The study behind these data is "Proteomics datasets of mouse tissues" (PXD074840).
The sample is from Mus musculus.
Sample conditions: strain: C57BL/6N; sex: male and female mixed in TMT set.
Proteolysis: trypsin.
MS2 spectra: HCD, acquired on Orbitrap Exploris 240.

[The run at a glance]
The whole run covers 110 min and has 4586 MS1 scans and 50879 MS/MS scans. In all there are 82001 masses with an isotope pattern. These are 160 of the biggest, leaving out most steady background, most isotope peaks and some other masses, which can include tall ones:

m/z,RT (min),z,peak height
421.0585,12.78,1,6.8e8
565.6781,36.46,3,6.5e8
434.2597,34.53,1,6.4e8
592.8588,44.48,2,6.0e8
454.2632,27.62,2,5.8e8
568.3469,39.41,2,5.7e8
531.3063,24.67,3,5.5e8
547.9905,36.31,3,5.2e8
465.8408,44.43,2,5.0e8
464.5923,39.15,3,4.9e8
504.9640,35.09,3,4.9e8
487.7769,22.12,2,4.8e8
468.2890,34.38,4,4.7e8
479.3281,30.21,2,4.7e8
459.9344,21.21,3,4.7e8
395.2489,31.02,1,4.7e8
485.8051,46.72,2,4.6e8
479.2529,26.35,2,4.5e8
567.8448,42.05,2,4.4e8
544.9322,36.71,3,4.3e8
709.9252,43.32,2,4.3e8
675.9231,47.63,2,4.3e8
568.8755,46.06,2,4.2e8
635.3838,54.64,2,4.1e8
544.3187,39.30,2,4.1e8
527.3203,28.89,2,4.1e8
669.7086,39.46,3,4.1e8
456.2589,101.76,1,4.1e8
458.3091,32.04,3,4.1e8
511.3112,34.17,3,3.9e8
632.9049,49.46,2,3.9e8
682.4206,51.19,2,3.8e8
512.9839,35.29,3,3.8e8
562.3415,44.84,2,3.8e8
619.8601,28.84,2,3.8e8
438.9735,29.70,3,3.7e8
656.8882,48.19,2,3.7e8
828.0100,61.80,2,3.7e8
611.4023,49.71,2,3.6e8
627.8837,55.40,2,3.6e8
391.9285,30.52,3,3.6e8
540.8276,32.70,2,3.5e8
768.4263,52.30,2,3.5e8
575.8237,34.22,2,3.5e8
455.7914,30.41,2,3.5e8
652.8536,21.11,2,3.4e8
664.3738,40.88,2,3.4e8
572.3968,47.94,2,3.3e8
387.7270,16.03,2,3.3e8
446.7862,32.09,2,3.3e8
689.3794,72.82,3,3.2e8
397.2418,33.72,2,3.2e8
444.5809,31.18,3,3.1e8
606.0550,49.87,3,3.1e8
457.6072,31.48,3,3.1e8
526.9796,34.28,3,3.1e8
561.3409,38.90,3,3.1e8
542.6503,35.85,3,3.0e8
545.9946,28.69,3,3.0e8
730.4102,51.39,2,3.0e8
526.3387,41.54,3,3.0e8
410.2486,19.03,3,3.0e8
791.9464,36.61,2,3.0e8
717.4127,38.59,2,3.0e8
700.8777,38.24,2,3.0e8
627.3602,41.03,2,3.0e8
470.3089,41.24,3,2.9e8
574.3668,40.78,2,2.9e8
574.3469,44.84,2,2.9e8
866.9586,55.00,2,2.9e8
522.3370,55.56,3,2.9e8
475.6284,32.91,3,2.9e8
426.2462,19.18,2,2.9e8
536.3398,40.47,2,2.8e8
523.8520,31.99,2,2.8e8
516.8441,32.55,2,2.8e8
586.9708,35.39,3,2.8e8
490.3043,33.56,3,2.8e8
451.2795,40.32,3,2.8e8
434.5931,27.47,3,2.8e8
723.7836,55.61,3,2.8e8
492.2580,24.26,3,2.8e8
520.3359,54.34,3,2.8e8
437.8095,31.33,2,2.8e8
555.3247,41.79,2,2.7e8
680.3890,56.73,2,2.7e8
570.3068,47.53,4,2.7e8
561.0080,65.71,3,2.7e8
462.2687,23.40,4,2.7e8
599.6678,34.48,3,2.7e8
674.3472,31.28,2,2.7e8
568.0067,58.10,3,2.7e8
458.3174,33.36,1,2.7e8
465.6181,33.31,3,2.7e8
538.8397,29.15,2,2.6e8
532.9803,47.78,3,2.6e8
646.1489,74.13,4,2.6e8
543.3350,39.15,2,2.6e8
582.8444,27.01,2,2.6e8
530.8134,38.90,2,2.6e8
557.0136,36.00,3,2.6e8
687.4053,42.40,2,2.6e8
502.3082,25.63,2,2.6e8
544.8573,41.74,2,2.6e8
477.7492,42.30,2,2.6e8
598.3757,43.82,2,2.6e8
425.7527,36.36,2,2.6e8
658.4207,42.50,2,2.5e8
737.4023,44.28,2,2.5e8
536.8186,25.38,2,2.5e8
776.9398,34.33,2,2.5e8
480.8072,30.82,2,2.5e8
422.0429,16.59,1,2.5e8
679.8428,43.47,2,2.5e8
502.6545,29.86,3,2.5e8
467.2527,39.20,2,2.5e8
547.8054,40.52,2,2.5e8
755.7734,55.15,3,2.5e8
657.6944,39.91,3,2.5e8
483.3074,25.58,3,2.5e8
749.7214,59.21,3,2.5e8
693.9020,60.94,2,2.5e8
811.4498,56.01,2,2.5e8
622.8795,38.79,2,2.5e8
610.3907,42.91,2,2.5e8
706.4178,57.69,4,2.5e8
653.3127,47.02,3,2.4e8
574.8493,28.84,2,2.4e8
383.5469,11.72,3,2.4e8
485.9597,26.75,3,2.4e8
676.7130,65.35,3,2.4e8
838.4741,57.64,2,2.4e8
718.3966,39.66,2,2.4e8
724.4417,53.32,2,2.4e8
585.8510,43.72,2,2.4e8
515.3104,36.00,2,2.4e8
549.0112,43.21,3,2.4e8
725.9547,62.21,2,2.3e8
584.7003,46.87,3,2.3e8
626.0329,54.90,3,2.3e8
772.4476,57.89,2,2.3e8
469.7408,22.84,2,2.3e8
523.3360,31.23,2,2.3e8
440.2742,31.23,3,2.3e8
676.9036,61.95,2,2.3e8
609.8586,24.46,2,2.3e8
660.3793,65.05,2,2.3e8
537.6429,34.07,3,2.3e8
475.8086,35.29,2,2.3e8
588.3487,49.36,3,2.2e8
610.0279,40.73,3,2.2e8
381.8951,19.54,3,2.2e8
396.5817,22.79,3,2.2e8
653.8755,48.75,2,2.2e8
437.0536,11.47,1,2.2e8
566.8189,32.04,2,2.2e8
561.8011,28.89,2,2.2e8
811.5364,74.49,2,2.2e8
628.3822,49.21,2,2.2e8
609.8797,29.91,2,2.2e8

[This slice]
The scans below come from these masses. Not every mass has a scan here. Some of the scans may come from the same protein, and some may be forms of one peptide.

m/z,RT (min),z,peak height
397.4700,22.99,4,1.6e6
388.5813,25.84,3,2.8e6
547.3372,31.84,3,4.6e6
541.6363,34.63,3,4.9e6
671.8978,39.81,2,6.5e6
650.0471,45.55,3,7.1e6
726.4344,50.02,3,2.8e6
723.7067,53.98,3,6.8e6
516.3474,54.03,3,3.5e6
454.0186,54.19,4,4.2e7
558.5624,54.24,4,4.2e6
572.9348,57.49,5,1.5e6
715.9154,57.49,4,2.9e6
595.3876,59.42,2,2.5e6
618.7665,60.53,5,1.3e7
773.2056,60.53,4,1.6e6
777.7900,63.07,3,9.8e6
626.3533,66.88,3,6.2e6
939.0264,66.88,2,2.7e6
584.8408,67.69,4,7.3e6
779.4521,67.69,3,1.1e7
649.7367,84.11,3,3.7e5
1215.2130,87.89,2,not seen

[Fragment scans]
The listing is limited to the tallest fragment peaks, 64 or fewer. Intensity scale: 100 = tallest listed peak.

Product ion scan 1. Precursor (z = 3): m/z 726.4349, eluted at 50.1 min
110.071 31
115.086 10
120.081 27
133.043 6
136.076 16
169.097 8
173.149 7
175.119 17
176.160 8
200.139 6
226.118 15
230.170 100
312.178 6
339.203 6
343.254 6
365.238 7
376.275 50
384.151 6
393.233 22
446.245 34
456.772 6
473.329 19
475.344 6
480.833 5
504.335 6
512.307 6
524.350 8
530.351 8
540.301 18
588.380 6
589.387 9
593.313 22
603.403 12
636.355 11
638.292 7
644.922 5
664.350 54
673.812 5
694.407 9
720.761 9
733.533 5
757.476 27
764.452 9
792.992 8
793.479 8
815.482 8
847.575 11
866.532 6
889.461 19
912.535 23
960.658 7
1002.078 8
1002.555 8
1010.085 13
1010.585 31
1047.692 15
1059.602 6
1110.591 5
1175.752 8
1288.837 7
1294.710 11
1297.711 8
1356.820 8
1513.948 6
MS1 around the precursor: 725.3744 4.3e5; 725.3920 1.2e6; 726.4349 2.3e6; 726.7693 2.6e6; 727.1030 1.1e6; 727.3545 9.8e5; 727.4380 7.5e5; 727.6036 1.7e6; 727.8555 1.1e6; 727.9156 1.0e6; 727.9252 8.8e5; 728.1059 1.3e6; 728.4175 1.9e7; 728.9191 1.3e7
Peak assignments:
376.275 y1 +K(+229.16)
733.533 y2 +K(+229.16)
847.575 y3 +N
960.658 y4 +L
480.833 y4^2
1047.692 y5 +S
524.350 y5^2
1175.752 y6 +Q
588.380 y6^2
1288.837 y7 +L
644.922 y7^2
1513.948 y9 +PQ
757.476 y9^2
792.992 y10^2 +A
866.532 y11^2 +F
446.245 b2 +(+229.16)-TD
593.313 b3 +F
664.350 b4 +A
889.461 b6 +PQ
1002.555 b7 +L
636.355 a4
720.761 prec-NH3^3
339.203 PQL internal
120.081 imm. F
230.170 cleaved tag
Best candidate: (+229.16)-TDFAPQLQSLNK(+229.16)K(+229.16) [99%]
Source protein: Serine hydrolase BPHL (Bphl, Q8R164)

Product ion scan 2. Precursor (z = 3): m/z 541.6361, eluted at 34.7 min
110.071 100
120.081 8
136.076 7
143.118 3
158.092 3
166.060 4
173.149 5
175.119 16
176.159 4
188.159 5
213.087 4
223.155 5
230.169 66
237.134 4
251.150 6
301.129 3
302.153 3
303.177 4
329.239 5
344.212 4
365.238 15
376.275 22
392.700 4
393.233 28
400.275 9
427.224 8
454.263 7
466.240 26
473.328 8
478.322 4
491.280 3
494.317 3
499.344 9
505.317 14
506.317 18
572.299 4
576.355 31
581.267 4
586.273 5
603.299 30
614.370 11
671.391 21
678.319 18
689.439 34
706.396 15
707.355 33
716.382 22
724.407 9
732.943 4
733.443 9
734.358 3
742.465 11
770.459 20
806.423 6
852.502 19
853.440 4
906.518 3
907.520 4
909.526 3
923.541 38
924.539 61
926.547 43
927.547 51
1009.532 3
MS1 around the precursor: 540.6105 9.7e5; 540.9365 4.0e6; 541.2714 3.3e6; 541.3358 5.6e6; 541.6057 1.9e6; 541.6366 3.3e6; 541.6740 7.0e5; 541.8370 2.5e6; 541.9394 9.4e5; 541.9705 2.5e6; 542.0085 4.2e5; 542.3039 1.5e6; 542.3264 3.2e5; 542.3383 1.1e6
Peak assignments:
175.119 y1 +R
303.177 y2 +Q
466.240 y3 +Y
603.299 y4 +H
302.153 y4^2
716.382 y5 +L
853.440 y6 +H
427.224 y6^2
1009.532 y8 +GV
329.239 b1 +(+229.16)-V
400.275 b2 +A
499.344 b3 +V
614.370 b4 +N(+0.98)
671.391 b5 +G
770.459 b6 +V
907.520 b7 +H
454.263 b7^2
158.092 y1-NH3
586.273 y4-NH3
742.465 a6
110.071 imm. H
136.076 imm. Y
230.169 cleaved tag
Best candidate: (+229.16)-VAVN(+0.98)GVHLHYQR [99%]
Source protein: Serine hydrolase BPHL (Bphl, Q8R164)

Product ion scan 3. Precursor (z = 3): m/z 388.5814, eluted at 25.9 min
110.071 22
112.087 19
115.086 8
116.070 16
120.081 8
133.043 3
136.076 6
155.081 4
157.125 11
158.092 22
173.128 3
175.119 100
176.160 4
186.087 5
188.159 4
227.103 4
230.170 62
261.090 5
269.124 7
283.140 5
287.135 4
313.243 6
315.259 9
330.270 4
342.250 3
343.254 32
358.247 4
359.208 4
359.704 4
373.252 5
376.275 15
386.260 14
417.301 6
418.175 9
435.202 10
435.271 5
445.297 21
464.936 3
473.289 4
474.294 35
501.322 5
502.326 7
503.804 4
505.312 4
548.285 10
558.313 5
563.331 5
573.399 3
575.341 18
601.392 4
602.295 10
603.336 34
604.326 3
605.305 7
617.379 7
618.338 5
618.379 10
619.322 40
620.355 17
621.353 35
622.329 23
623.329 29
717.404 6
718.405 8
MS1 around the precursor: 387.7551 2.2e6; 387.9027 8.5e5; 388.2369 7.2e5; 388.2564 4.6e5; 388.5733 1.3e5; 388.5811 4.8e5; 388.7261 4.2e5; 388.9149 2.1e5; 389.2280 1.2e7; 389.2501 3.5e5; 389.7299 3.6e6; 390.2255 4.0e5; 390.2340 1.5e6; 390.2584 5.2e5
Peak assignments: none
Best candidate: none found

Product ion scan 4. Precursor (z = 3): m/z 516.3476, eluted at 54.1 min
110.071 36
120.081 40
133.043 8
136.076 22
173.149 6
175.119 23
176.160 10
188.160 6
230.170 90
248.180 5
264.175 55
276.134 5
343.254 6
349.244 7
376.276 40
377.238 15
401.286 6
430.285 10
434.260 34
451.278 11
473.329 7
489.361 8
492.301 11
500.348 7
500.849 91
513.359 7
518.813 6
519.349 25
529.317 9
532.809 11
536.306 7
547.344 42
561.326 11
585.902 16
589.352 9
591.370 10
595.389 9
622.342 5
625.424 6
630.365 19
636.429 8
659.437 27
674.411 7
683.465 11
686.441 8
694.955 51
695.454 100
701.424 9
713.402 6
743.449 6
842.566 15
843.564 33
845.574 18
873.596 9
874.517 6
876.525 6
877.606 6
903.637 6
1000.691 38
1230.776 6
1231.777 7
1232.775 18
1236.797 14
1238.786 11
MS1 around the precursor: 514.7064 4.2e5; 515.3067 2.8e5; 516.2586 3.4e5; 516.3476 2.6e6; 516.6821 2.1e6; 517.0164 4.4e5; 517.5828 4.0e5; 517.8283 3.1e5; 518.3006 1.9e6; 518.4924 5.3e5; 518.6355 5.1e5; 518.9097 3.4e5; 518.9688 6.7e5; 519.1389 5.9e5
Peak assignments:
376.276 y1 +K(+229.16)
903.637 y4 +GLK(+229.16)
1000.691 y5 +P
500.849 y5^2
585.902 y7^2 +GI
377.238 b1 +(+229.16)-F
434.260 b2 +G
547.344 b3 +I
701.424 b5 +PG
349.244 a1
519.349 a3
625.424 PGLK(+229.16) internal
120.081 imm. F
230.170 cleaved tag
Best candidate: (+229.16)-FGIPGLK(+229.16)K(+229.16) [99%]
Source protein: 4-hydroxy-2-oxoglutarate aldolase, mitochondrial (Hoga1, Q9DCU9)

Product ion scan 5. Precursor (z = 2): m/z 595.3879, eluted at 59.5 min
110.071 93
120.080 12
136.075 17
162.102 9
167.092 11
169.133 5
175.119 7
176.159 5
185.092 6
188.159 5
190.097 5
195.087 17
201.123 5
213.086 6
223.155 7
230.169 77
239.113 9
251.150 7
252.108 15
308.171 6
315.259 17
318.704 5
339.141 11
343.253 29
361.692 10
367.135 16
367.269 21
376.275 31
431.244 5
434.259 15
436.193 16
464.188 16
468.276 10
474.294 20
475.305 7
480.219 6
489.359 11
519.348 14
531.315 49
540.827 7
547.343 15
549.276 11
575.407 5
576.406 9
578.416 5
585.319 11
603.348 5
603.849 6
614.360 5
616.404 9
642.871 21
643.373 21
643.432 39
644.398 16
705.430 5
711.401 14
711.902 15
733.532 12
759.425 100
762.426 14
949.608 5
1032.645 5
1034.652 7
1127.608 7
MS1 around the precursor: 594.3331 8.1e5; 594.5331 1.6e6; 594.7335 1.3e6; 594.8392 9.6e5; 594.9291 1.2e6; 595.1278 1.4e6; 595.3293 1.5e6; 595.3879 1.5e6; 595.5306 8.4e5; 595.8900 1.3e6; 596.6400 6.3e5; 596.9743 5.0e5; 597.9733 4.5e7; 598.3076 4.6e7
Compared with scan 4, this peptide measures about 357.26 Da lighter. The peaks in common include that scan's b2, b3 and y1. Shifted by that mass: scan 4's y5 to 643.432 (y4 here).
Peak assignments:
376.275 y1 +K(+229.16)
489.359 y2 +L
643.432 y4 +PG
434.259 b2 +(+229.16)-FG
547.343 b3 +I
644.398 b4 +P
519.348 a3
616.404 a4
120.080 imm. F
230.169 cleaved tag
Best candidate: (+229.16)-FGIPGLK(+229.16) [98%]
Source protein: 4-hydroxy-2-oxoglutarate aldolase, mitochondrial (Hoga1, Q9DCU9)

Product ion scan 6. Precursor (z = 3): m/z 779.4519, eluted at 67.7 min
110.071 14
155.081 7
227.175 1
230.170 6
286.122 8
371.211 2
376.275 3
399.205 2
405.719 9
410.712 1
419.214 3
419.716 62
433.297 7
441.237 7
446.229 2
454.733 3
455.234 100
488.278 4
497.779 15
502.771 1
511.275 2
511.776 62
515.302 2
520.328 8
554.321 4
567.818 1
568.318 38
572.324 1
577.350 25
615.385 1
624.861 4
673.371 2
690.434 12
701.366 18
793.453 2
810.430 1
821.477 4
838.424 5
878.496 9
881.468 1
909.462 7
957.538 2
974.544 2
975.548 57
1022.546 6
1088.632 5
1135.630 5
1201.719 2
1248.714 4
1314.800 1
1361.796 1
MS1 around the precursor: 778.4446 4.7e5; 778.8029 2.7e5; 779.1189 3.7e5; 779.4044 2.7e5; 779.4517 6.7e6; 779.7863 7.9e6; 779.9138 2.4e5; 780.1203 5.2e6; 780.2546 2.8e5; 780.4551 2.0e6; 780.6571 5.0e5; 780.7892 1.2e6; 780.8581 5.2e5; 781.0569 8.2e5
Peak assignments:
376.275 y1 +K(+229.16)
433.297 y2 +G
520.328 y3 +S
577.350 y4 +G
690.434 y5 +L
821.477 y6 +M
878.496 y7 +G
975.548 y8 +P
488.278 y8^2
1088.632 y9 +L
1201.719 y10 +L
1314.800 y11 +L
515.302 b3 +(+229.16)-VGE
572.324 b4 +G
701.366 b5 +E
838.424 b6 +H
419.716 b6^2
909.462 b7 +A
455.234 b7^2
1022.546 b8 +I
511.776 b8^2
1135.630 b9 +L
568.318 b9^2
1248.714 b10 +L
624.861 b10^2
1361.796 b11 +L
957.538 y8-H2O
410.712 b6-H2O^2
446.229 b7-H2O^2
502.771 b8-H2O^2
673.371 a5
810.430 a6
881.468 a7
155.081 PG internal
227.175 IL internal
286.122 PGM internal
399.205 LPGM internal
110.071 imm. H
230.170 cleaved tag
Best candidate: (+229.16)-VGEGEHAILLLPGMLGSGK(+229.16) [99%]
Source protein: Serine hydrolase BPHL (Bphl, Q8R164)

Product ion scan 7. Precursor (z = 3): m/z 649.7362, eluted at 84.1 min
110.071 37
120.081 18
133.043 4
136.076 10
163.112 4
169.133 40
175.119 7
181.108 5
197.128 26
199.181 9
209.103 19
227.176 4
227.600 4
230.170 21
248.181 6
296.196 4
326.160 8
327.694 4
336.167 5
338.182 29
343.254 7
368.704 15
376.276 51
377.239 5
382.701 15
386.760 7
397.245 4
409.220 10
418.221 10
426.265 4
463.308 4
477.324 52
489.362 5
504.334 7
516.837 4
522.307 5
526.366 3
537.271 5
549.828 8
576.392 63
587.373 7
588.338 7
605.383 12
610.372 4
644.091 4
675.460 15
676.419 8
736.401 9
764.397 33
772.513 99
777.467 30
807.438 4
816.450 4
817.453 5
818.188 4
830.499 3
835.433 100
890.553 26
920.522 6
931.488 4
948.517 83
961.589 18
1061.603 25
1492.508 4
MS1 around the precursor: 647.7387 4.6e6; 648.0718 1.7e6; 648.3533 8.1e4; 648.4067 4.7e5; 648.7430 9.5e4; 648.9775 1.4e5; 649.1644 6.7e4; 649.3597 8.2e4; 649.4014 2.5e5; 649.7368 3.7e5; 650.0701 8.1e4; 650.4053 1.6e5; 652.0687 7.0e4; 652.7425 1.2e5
Peak assignments:
376.276 y1 +K(+229.16)
477.324 y2 +T
576.392 y3 +V
675.460 y4 +V
772.513 y5 +P
386.760 y5^2
377.239 b1 +(+229.16)-F
537.271 b2 +C(+57.02)
764.397 b4 +NL
835.433 b5 +A
948.517 b6 +L
1061.603 b7 +L
931.488 b6-NH3
736.401 a4
807.438 a5
920.522 a6
169.133 PV-CO internal
197.128 PV internal
199.181 LL-CO internal
227.176 LL internal
296.196 PVV internal
397.245 PVVT internal
120.081 imm. F
133.043 imm. C(cam)
230.170 cleaved tag
Best candidate: (+229.16)-FC(+57.02)NLALLLPVVTK(+229.16) via the M+1 peak [99%]
Source protein: Regulator of microtubule dynamics protein 2 (Rmdn2, Q8BSE0)

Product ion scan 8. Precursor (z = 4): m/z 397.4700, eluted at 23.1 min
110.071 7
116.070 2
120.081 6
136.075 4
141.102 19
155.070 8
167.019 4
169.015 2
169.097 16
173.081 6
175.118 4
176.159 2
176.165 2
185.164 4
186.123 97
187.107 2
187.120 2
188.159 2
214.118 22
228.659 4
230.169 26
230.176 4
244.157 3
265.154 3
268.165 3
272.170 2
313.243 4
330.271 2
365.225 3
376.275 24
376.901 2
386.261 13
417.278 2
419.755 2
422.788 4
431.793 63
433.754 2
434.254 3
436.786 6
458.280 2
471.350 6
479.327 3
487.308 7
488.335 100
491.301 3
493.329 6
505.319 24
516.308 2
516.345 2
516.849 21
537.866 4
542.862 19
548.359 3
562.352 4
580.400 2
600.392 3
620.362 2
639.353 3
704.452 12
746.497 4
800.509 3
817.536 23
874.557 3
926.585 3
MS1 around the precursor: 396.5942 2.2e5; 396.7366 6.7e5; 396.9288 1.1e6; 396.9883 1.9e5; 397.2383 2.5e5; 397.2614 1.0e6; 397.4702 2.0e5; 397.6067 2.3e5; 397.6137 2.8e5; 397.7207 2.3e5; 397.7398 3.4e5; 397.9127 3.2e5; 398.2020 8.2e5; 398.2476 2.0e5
Peak assignments: none
Best candidate: none found

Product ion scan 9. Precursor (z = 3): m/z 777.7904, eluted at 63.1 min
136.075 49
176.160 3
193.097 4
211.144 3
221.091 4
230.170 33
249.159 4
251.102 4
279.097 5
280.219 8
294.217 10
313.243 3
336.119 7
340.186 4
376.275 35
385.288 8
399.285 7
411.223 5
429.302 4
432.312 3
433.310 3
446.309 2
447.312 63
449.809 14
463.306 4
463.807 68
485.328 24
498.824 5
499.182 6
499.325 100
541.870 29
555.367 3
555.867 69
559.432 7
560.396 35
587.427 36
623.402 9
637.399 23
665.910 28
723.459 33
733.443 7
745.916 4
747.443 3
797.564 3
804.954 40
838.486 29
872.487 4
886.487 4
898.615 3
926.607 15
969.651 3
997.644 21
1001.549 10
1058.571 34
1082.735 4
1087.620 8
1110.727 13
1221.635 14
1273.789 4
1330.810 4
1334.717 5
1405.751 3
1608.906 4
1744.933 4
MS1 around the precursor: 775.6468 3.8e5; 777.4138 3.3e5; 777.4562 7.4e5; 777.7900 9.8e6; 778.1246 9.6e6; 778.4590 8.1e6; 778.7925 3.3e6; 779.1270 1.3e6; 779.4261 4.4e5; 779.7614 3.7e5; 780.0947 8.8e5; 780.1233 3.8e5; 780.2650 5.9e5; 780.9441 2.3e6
Peak assignments:
376.275 y1 +K(+229.16)
447.312 y2 +A
560.396 y3 +L
723.459 y4 +Y
838.486 y5 +D
1001.549 y6 +Y
1058.571 y7 +G
1221.635 y8 +Y
1334.717 y9 +L
1405.751 y10 +A
1744.933 y13 +PLE
587.427 b1 +(+229.16)-K(+229.16)
294.217 b1^2
797.564 b3 +PL
399.285 b3^2
926.607 b4 +E
463.807 b4^2
997.644 b5 +A
499.325 b5^2
1110.727 b6 +L
555.867 b6^2
1273.789 b7 +Y
637.399 b7^2
1330.810 b8 +G
665.910 b8^2
747.443 b9^2 +Y
1608.906 b10 +D
804.954 b10^2
886.487 b11^2 +Y
429.302 y2-H2O
559.432 a1
898.615 a4
969.651 a5
1082.735 a6
193.097 YG-CO internal
211.144 PL internal
221.091 YG internal
251.102 YD-CO internal
279.097 YD internal
336.119 GYD internal
340.186 PLE internal
411.223 PLEA internal
499.182 YGYD internal
136.075 imm. Y
230.170 cleaved tag
Best candidate: (+229.16)-K(+229.16)PLEALYGYDYLAK(+229.16) [99%]
Source protein: Serine hydrolase BPHL (Bphl, Q8R164)

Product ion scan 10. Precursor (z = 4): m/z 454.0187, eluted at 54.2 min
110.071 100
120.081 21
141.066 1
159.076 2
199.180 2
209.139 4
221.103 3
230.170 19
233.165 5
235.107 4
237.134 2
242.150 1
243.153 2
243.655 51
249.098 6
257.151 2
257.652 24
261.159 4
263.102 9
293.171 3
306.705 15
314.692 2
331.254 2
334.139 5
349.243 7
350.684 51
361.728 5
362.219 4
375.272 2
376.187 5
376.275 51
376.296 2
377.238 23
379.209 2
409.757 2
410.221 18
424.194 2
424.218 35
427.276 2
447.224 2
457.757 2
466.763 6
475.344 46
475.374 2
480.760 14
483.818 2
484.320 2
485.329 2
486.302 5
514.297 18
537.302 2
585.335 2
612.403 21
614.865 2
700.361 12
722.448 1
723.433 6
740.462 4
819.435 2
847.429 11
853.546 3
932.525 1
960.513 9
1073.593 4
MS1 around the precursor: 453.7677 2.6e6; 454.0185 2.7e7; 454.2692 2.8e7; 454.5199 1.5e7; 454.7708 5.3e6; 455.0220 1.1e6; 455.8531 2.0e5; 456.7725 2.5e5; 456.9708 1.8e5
Peak assignments:
376.275 y1 +K(+229.16)
475.344 y2 +V
612.403 y3 +H
306.705 y3^2
740.462 y4 +Q
853.546 y5 +L
427.276 y5^2
483.818 y6^2 +L
614.865 y8^2 +DF
377.238 b1 +(+229.16)-F
514.297 b2 +H
257.652 b2^2
585.335 b3 +A
293.171 b3^2
700.361 b4 +D
350.684 b4^2
847.429 b5 +F
424.218 b5^2
960.513 b6 +L
480.760 b6^2
1073.593 b7 +L
537.302 b7^2
722.448 y4-H2O
723.433 y4-NH3
362.219 y4-NH3^2
349.243 a1
486.302 a2
819.435 a5
209.139 HV-CO internal
233.165 FL-CO internal
235.107 DF-CO internal
237.134 HV internal
242.150 LQ internal
261.159 FL internal
263.102 DF internal
334.139 ADF internal
376.187 DFL internal
379.209 LQH internal
447.224 ADFL internal
110.071 imm. H
120.081 imm. F
230.170 cleaved tag
Best candidate: (+229.16)-FHADFLLQHVK(+229.16) [99%]
Source protein: Serine hydrolase BPHL (Bphl, Q8R164)

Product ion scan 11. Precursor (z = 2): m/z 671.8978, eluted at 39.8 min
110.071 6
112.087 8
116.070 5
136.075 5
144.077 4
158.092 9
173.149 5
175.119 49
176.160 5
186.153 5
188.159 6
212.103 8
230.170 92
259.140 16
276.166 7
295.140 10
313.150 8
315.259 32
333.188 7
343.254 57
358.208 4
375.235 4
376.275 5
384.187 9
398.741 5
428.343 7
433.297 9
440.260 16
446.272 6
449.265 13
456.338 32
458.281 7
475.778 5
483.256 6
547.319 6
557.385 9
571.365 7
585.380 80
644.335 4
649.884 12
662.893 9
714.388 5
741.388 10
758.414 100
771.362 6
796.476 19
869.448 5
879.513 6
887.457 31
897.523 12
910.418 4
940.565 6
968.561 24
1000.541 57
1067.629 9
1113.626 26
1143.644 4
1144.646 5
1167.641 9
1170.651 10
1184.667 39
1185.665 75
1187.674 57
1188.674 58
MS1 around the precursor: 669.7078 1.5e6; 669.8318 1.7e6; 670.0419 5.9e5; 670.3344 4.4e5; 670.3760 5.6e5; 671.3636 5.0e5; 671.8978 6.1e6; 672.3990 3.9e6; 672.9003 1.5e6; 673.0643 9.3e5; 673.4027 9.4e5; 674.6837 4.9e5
Peak assignments:
175.119 y1 +R
276.166 y2 +T
375.235 y3 +V
446.272 y4 +A
547.319 y5 +T
758.414 y7 +PN
887.457 y8 +E
1000.541 y9 +I
343.254 b1 +(+229.16)-L
456.338 b2 +I
585.380 b3 +E
796.476 b5 +PN
897.523 b6 +T
968.561 b7 +A
1067.629 b8 +V
158.092 y1-NH3
259.140 y2-NH3
358.208 y3-NH3
644.335 y6-NH3
741.388 y7-NH3
869.448 y8-H2O
879.513 b6-H2O
315.259 a1
428.343 a2
557.385 a3
940.565 a7
662.893 prec-H2O^2
212.103 PN internal
295.140 PNT-H2O internal
313.150 PNT internal
384.187 PNTA internal
483.256 PNTAV internal
112.087 imm. R-NH3
230.170 cleaved tag
Best candidate: (+229.16)-LIEPNTAVTR [99%]
Source protein: 4-hydroxy-2-oxoglutarate aldolase, mitochondrial (Hoga1, Q9DCU9)

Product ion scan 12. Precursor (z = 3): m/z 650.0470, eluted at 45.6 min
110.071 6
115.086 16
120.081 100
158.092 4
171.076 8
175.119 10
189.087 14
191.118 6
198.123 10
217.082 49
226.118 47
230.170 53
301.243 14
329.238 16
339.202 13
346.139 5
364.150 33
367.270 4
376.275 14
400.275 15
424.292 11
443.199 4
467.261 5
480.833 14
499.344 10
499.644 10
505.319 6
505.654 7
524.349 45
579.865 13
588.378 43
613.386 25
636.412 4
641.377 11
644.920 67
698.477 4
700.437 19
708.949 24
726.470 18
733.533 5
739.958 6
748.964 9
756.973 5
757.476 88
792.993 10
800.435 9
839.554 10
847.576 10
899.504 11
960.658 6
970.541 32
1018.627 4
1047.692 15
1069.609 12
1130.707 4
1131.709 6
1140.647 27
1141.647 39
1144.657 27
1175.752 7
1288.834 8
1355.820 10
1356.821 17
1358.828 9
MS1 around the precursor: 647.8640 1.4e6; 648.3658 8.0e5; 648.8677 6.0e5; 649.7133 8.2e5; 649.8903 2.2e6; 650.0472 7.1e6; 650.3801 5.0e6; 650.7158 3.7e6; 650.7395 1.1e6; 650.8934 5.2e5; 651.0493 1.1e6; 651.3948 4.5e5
Compared with scan 1, this peptide measures about 229.16 Da lighter. The peaks in common include that scan's y5, y5^2, y6, y6^2, y7, y7^2, y9^2 and y10^2. Shifted by that mass: scan 1's b2 to 217.082, b3 to 364.150.
Peak assignments:
376.275 y1 +K(+229.16)
733.533 y2 +K(+229.16)
367.270 y2^2
847.576 y3 +N
424.292 y3^2
960.658 y4 +L
480.833 y4^2
1047.692 y5 +S
524.349 y5^2
1175.752 y6 +Q
588.378 y6^2
1288.834 y7 +L
644.920 y7^2
708.949 y8^2 +Q
757.476 y9^2 +P
792.993 y10^2 +A
217.082 b2 +TD
364.150 b3 +F
579.865 y6-NH3^2
636.412 y7-NH3^2
700.437 y8-NH3^2
748.964 y9-NH3^2
346.139 b3-H2O
189.087 a2
198.123 PQ-CO internal
226.118 PQ internal
339.202 PQL internal
467.261 PQLQ internal
120.081 imm. F
230.170 cleaved tag
Best candidate: TDFAPQLQSLNK(+229.16)K(+229.16) [99%]
Source protein: Serine hydrolase BPHL (Bphl, Q8R164)

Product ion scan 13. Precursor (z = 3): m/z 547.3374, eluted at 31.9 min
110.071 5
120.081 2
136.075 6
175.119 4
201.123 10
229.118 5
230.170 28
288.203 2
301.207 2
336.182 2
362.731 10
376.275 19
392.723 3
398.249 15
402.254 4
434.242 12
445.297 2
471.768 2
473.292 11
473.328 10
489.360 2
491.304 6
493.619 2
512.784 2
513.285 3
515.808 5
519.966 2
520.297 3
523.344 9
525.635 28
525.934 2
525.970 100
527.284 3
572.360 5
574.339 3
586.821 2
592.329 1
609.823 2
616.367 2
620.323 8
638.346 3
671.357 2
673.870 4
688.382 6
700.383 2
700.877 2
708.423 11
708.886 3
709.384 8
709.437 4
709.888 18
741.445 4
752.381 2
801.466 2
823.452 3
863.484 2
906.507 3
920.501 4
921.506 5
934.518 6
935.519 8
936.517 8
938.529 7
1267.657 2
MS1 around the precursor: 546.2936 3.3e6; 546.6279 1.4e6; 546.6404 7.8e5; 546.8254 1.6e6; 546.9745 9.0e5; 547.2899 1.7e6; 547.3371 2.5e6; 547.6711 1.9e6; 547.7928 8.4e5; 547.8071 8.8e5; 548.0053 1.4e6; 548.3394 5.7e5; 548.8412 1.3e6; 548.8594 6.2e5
Peak assignments:
175.119 y1 +R
288.203 y2 +L
572.360 y4 +QR
301.207 b1 +(+229.16)-A
402.254 b2 +T
473.292 b3 +A
574.339 b4 +T
445.297 a3
230.170 cleaved tag
Best candidate: (+229.16)-ATATVRPAAQRLR [70%]
Source protein: Serine hydrolase BPHL (Bphl, Q8R164), if the peptide is right

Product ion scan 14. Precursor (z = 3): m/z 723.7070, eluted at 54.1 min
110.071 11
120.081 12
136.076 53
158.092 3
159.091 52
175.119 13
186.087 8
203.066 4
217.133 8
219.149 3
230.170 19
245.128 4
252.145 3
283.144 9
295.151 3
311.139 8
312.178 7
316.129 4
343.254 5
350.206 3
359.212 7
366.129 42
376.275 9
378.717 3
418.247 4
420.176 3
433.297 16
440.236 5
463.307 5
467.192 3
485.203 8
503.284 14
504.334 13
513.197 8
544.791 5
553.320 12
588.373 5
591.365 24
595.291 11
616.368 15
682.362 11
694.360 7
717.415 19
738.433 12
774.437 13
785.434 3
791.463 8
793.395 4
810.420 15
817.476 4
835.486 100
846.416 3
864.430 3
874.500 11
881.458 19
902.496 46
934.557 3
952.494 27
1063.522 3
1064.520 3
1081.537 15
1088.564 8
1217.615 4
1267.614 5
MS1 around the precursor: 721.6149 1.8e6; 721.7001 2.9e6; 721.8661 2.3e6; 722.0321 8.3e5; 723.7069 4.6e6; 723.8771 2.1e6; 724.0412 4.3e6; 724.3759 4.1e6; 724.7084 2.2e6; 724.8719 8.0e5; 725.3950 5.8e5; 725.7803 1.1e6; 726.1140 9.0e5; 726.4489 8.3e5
Peak assignments:
175.119 y1 +R
312.178 y2 +H
440.236 y3 +Q
553.320 y4 +L
682.362 y5 +E
810.420 y6 +Q
881.458 y7 +A
952.494 y8 +A
1081.537 y9 +E
1267.614 y10 +W
343.254 b1 +(+229.16)-L
503.284 b2 +C(+57.02)
616.368 b3 +L
717.415 b4 +T
774.437 b5 +G
902.496 b6 +Q
1217.615 b8 +WE
158.092 y1-NH3
295.151 y2-NH3
793.395 y6-NH3
864.430 y7-NH3
1063.522 y9-H2O
1064.520 y9-NH3
588.373 a3
874.500 a6
186.087 GQ internal
316.129 WE internal
110.071 imm. H
159.091 imm. W
230.170 cleaved tag
Best candidate: (+229.16)-LC(+57.02)LTGQWEAAQELQHR [99%]
Source protein: 4-hydroxy-2-oxoglutarate aldolase, mitochondrial (Hoga1, Q9DCU9)

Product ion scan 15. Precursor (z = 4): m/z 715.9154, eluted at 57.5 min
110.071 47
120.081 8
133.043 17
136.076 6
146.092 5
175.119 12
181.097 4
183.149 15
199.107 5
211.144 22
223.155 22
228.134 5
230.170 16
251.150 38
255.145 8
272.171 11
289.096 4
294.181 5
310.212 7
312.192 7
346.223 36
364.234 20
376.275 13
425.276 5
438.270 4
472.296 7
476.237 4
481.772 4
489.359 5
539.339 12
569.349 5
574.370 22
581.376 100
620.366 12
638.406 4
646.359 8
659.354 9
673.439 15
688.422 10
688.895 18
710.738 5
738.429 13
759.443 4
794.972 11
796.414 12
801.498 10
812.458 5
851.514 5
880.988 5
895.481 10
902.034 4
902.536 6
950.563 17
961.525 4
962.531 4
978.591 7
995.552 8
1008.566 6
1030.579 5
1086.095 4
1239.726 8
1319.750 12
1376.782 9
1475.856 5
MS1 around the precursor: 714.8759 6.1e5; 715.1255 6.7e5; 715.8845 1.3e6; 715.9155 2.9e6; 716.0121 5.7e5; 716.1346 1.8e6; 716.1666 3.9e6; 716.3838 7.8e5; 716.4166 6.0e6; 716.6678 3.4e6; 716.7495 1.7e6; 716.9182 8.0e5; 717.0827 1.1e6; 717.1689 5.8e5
Peak assignments:
175.119 y1 +R
272.171 y2 +P
581.376 y5 +PLV
1239.726 y9
620.366 y9^2
1376.782 y10 +H
688.895 y10^2
1475.856 y11 +V
738.429 y11^2
794.972 y12^2 +I
851.514 y13^2 +L
902.034 y14^2 +T
950.563 y15^2 +P
1030.579 y16^2 +C(+57.02)
251.150 b2 +HL
364.234 b3 +L
574.370 b5 +PL
673.439 b6 +V
801.498 b7 +Q
961.525 b8 +C(+57.02)
255.145 y2-NH3
1086.095 y17-NH3^2
346.223 b3-H2O
223.155 a2
181.097 PT-H2O internal
183.149 LP-CO internal
199.107 PT internal
211.144 LP internal
228.134 VQ internal
289.096 QC(+57.02) internal
294.181 PTL-H2O internal
310.212 PLV internal
312.192 PTL internal
425.276 PTLI internal
438.270 PLVQ internal
659.354 GEK(+229.16)D internal
110.071 imm. H
133.043 imm. C(cam)
230.170 cleaved tag
902.536 y14^2+i
962.531 b8+i
Best candidate: HLLPLVQC(+57.02)PTLIVHGEK(+229.16)DPLVPR [99%]
Source protein: Serine hydrolase BPHL (Bphl, Q8R164)

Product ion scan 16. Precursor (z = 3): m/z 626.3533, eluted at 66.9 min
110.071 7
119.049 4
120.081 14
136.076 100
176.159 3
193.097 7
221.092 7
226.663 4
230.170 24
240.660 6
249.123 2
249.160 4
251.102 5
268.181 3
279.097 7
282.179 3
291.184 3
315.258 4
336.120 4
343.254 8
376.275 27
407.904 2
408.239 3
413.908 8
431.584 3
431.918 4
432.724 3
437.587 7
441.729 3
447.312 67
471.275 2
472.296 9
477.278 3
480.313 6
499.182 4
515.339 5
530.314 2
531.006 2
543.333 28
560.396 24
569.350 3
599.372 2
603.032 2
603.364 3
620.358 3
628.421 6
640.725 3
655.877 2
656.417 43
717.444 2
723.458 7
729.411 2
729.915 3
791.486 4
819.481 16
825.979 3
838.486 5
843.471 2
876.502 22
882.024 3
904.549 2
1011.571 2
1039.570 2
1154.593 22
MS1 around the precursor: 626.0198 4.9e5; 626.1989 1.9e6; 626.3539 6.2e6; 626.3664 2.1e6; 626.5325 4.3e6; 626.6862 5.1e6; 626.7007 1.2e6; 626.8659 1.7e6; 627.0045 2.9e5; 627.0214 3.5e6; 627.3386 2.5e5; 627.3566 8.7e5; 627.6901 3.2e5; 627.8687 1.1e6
Compared with scan 9, this peptide measures about 454.31 Da lighter. Recurring here: scan 9's y1, y2, y3, y4 and y5. Shifted by that mass: scan 9's b3 to 343.254 (b1 here), b4 to 472.296 (b2 here), b5 to 543.333 (b3 here), b6 to 656.417 (b4 here), b7 to 819.481 (b5 here).
Peak assignments:
376.275 y1 +K(+229.16)
447.312 y2 +A
560.396 y3 +L
723.458 y4 +Y
838.486 y5 +D
343.254 b1 +(+229.16)-L
472.296 b2 +E
543.333 b3 +A
656.417 b4 +L
819.481 b5 +Y
876.502 b6 +G
1039.570 b7 +Y
1154.593 b8 +D
315.258 a1
515.339 a3
628.421 a4
791.486 a5
1011.571 a7
193.097 YG-CO internal
221.092 YG internal
251.102 YD-CO internal
279.097 YD internal
336.120 GYD internal
499.182 YGYD internal
136.076 imm. Y
230.170 cleaved tag
Best candidate: (+229.16)-LEALYGYDYLAK(+229.16) [99%]
Source protein: Serine hydrolase BPHL (Bphl, Q8R164)

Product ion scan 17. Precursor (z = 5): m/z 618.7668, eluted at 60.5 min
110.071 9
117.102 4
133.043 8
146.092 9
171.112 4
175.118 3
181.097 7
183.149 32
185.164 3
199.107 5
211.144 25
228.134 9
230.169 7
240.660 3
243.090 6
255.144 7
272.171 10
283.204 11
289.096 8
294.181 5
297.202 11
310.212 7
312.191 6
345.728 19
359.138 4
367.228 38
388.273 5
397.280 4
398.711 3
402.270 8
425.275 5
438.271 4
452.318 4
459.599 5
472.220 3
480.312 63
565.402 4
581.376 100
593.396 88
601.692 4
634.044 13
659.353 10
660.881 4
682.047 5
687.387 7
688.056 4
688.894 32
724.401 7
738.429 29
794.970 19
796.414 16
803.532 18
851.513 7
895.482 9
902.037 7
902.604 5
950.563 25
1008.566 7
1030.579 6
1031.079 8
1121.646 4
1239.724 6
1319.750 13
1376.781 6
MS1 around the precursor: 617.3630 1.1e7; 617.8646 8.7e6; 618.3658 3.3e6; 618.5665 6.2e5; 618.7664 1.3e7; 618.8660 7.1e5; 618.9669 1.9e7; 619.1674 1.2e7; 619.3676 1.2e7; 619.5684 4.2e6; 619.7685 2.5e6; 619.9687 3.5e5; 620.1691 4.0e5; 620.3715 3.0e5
Compared with scan 15, the neutral mass is about 229.17 Da heavier. The peaks in common include scan 15's y10, y10^2, y11^2, y12^2, y13^2, y14^2, y15^2 and y16^2. Shifted by that mass: scan 15's b2 to 480.312, b3 to 593.396, b5 to 803.532, b6 to 902.604.
Peak assignments:
175.118 y1 +R
272.171 y2 +P
581.376 y5 +PLV
1239.724 y9
1376.781 y10 +H
688.894 y10^2
459.599 y10^3
738.429 y11^2 +V
794.970 y12^2 +I
851.513 y13^2 +L
902.037 y14^2 +T
601.692 y14^3
950.563 y15^2 +P
634.044 y15^3
1030.579 y16^2 +C(+57.02)
687.387 y16^3
367.228 b1 +(+229.16)-H
480.312 b2 +L
240.660 b2^2
593.396 b3 +L
297.202 b3^2
345.728 b4^2 +P
803.532 b5 +L
402.270 b5^2
902.604 b6 +V
255.144 y2-NH3
452.318 a2
565.402 a3
171.112 PT-CO internal
181.097 PT-H2O internal
183.149 LP-CO internal
199.107 PT internal
211.144 LP internal
228.134 VQ internal
289.096 QC(+57.02) internal
294.181 PTL-H2O internal
310.212 PLV internal
312.191 PTL internal
359.138 C(+57.02)PT internal
425.275 PTLI internal
438.271 PLVQ internal
472.220 C(+57.02)PTL internal
659.353 GEK(+229.16)D internal
110.071 imm. H
133.043 imm. C(cam)
230.169 cleaved tag
1031.079 y16^2+i
Best candidate: (+229.16)-HLLPLVQC(+57.02)PTLIVHGEK(+229.16)DPLVPR [99%]
Source protein: Serine hydrolase BPHL (Bphl, Q8R164)

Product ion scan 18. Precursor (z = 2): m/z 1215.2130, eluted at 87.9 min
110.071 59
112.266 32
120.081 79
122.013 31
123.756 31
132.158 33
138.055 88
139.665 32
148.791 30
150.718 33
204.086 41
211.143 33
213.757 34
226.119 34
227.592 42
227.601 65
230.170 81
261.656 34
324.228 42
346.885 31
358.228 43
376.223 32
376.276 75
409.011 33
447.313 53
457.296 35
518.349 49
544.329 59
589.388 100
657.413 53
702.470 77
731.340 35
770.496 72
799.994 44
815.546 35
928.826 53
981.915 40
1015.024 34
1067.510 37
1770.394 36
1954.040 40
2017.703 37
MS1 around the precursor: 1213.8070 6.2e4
Peak assignments:
376.276 y1 +K(+229.16)
447.313 y2 +A
518.349 y3 +A
589.388 y4 +A
702.470 y5 +I
358.228 b1 +(+229.16)-Q
457.296 b2 +V
544.329 b3 +S
657.413 b4 +L
770.496 b5 +L
230.170 cleaved tag
Best candidate: (+229.16)-QVSLLGWSDGGITALIAAAK(+229.16) [99%]
Source protein: Serine hydrolase BPHL (Bphl, Q8R164)

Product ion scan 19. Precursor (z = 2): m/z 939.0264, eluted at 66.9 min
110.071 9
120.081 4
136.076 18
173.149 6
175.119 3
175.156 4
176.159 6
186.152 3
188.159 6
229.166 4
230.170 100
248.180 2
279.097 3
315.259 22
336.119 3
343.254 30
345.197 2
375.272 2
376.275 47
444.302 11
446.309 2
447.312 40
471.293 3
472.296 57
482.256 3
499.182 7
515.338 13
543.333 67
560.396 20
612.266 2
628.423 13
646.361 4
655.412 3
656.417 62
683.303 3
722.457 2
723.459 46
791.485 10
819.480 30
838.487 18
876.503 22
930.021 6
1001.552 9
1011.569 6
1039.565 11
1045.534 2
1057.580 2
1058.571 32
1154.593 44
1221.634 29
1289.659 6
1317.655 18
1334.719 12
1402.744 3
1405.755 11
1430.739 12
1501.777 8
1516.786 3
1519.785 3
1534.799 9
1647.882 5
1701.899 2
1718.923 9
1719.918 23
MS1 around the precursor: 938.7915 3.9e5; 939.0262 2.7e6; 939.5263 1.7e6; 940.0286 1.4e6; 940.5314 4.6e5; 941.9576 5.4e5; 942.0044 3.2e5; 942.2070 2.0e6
The same neutral mass as scan 16, at another charge and at about the same time. Recurring here: that scan's b6, b7, b8, y1, y2, y3, y4 and y5.
Peak assignments:
376.275 y1 +K(+229.16)
447.312 y2 +A
560.396 y3 +L
723.459 y4 +Y
838.487 y5 +D
1001.552 y6 +Y
1058.571 y7 +G
1221.634 y8 +Y
1334.719 y9 +L
1405.755 y10 +A
1534.799 y11 +E
343.254 b1 +(+229.16)-L
472.296 b2 +E
543.333 b3 +A
656.417 b4 +L
819.480 b5 +Y
876.503 b6 +G
1039.565 b7 +Y
1154.593 b8 +D
1317.655 b9 +Y
1430.739 b10 +L
1501.777 b11 +A
1516.786 y11-H2O
315.259 a1
444.302 a2
515.338 a3
628.423 a4
791.485 a5
1011.569 a7
1289.659 a9
1402.744 a10
930.021 prec-H2O^2
279.097 YD internal
336.119 GYD internal
499.182 YGYD internal
136.076 imm. Y
230.170 cleaved tag
Best candidate: (+229.16)-LEALYGYDYLAK(+229.16) [99%]
Source protein: Serine hydrolase BPHL (Bphl, Q8R164)

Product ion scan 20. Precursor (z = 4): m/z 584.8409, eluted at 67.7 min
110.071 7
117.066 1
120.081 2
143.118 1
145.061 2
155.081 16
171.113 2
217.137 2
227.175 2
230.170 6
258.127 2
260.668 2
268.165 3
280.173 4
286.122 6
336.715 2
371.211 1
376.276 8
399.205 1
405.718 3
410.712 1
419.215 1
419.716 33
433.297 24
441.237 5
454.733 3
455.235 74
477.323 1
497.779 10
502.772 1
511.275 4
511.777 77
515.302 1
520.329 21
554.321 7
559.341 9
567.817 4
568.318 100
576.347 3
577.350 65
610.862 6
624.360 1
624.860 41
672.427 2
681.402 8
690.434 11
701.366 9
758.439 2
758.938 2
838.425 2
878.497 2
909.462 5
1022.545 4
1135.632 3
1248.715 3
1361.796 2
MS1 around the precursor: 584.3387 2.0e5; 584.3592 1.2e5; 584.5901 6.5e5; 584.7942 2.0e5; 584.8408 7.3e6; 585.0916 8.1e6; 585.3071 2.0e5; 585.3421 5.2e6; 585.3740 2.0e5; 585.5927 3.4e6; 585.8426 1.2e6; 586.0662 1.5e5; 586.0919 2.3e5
The same neutral mass as scan 6, at another charge and at about the same time. Shared peaks include that scan's b10^2, b11, y1, y2, y3, y4, y5 and y7.
Peak assignments:
376.276 y1 +K(+229.16)
433.297 y2 +G
520.329 y3 +S
260.668 y3^2
577.350 y4 +G
690.434 y5 +L
878.497 y7 +GM
515.302 b3 +(+229.16)-VGE
701.366 b5 +GE
838.425 b6 +H
419.716 b6^2
909.462 b7 +A
455.235 b7^2
1022.545 b8 +I
511.777 b8^2
1135.632 b9 +L
568.318 b9^2
1248.715 b10 +L
624.860 b10^2
1361.796 b11 +L
681.402 b11^2
758.439 b13^2 +PG
559.341 y4-H2O
280.173 y4-H2O^2
672.427 y5-H2O
336.715 y5-H2O^2
410.712 b6-H2O^2
502.772 b8-H2O^2
117.066 GS-CO internal
143.118 LG-CO internal
145.061 GS internal
155.081 PG internal
171.113 LG internal
227.175 IL internal
268.165 LPG internal
286.122 PGM internal
399.205 LPGM internal
110.071 imm. H
230.170 cleaved tag
758.938 b13^2+i
Best candidate: (+229.16)-VGEGEHAILLLPGMLGSGK(+229.16) [99%]
Source protein: Serine hydrolase BPHL (Bphl, Q8R164)

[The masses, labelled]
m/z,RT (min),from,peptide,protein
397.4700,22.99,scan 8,not assigned,-
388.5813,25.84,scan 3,not assigned,-
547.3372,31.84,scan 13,(+229.16)-ATATVRPAAQRLR (uncertain),"Bphl, if the peptide is right"
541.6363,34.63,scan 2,(+229.16)-VAVN(+0.98)GVHLHYQR,Bphl
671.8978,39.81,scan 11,(+229.16)-LIEPNTAVTR,Hoga1
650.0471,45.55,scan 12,TDFAPQLQSLNK(+229.16)K(+229.16),Bphl
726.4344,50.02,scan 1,(+229.16)-TDFAPQLQSLNK(+229.16)K(+229.16),Bphl
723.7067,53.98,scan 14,(+229.16)-LC(+57.02)LTGQWEAAQELQHR,Hoga1
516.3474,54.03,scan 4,(+229.16)-FGIPGLK(+229.16)K(+229.16),Hoga1
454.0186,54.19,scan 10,(+229.16)-FHADFLLQHVK(+229.16),Bphl
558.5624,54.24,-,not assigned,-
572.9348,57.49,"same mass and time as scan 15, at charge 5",HLLPLVQC(+57.02)PTLIVHGEK(+229.16)DPLVPR,Bphl
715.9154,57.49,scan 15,HLLPLVQC(+57.02)PTLIVHGEK(+229.16)DPLVPR,Bphl
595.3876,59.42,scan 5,(+229.16)-FGIPGLK(+229.16),Hoga1
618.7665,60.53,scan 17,(+229.16)-HLLPLVQC(+57.02)PTLIVHGEK(+229.16)DPLVPR,Bphl
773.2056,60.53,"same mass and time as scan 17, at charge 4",(+229.16)-HLLPLVQC(+57.02)PTLIVHGEK(+229.16)DPLVPR,Bphl
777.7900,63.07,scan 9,(+229.16)-K(+229.16)PLEALYGYDYLAK(+229.16),Bphl
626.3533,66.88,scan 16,(+229.16)-LEALYGYDYLAK(+229.16),Bphl
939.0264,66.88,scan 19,(+229.16)-LEALYGYDYLAK(+229.16),Bphl
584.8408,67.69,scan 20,(+229.16)-VGEGEHAILLLPGMLGSGK(+229.16),Bphl
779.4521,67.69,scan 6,(+229.16)-VGEGEHAILLLPGMLGSGK(+229.16),Bphl
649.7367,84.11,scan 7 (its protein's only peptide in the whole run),(+229.16)-FC(+57.02)NLALLLPVVTK(+229.16) via the M+1 peak,Rmdn2 (rests on one peptide)
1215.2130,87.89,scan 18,(+229.16)-QVSLLGWSDGGITALIAAAK(+229.16),Bphl

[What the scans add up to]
- Scans 1, 2, 6, 9, 10, 12, 15, 16, 17, 18, 19 and 20: 8 peptides of Serine hydrolase BPHL (Bphl, Q8R164). These scans cover residues 44-87, 132-151, 191-204 and 227-260 of its 291 residues. Scan 13 may belong here too.
- Scans 4, 5, 11 and 14: 4 peptides of 4-hydroxy-2-oxoglutarate aldolase, mitochondrial (Hoga1, Q9DCU9). These scans cover residues 250-275 and 277-284 of its 321 residues.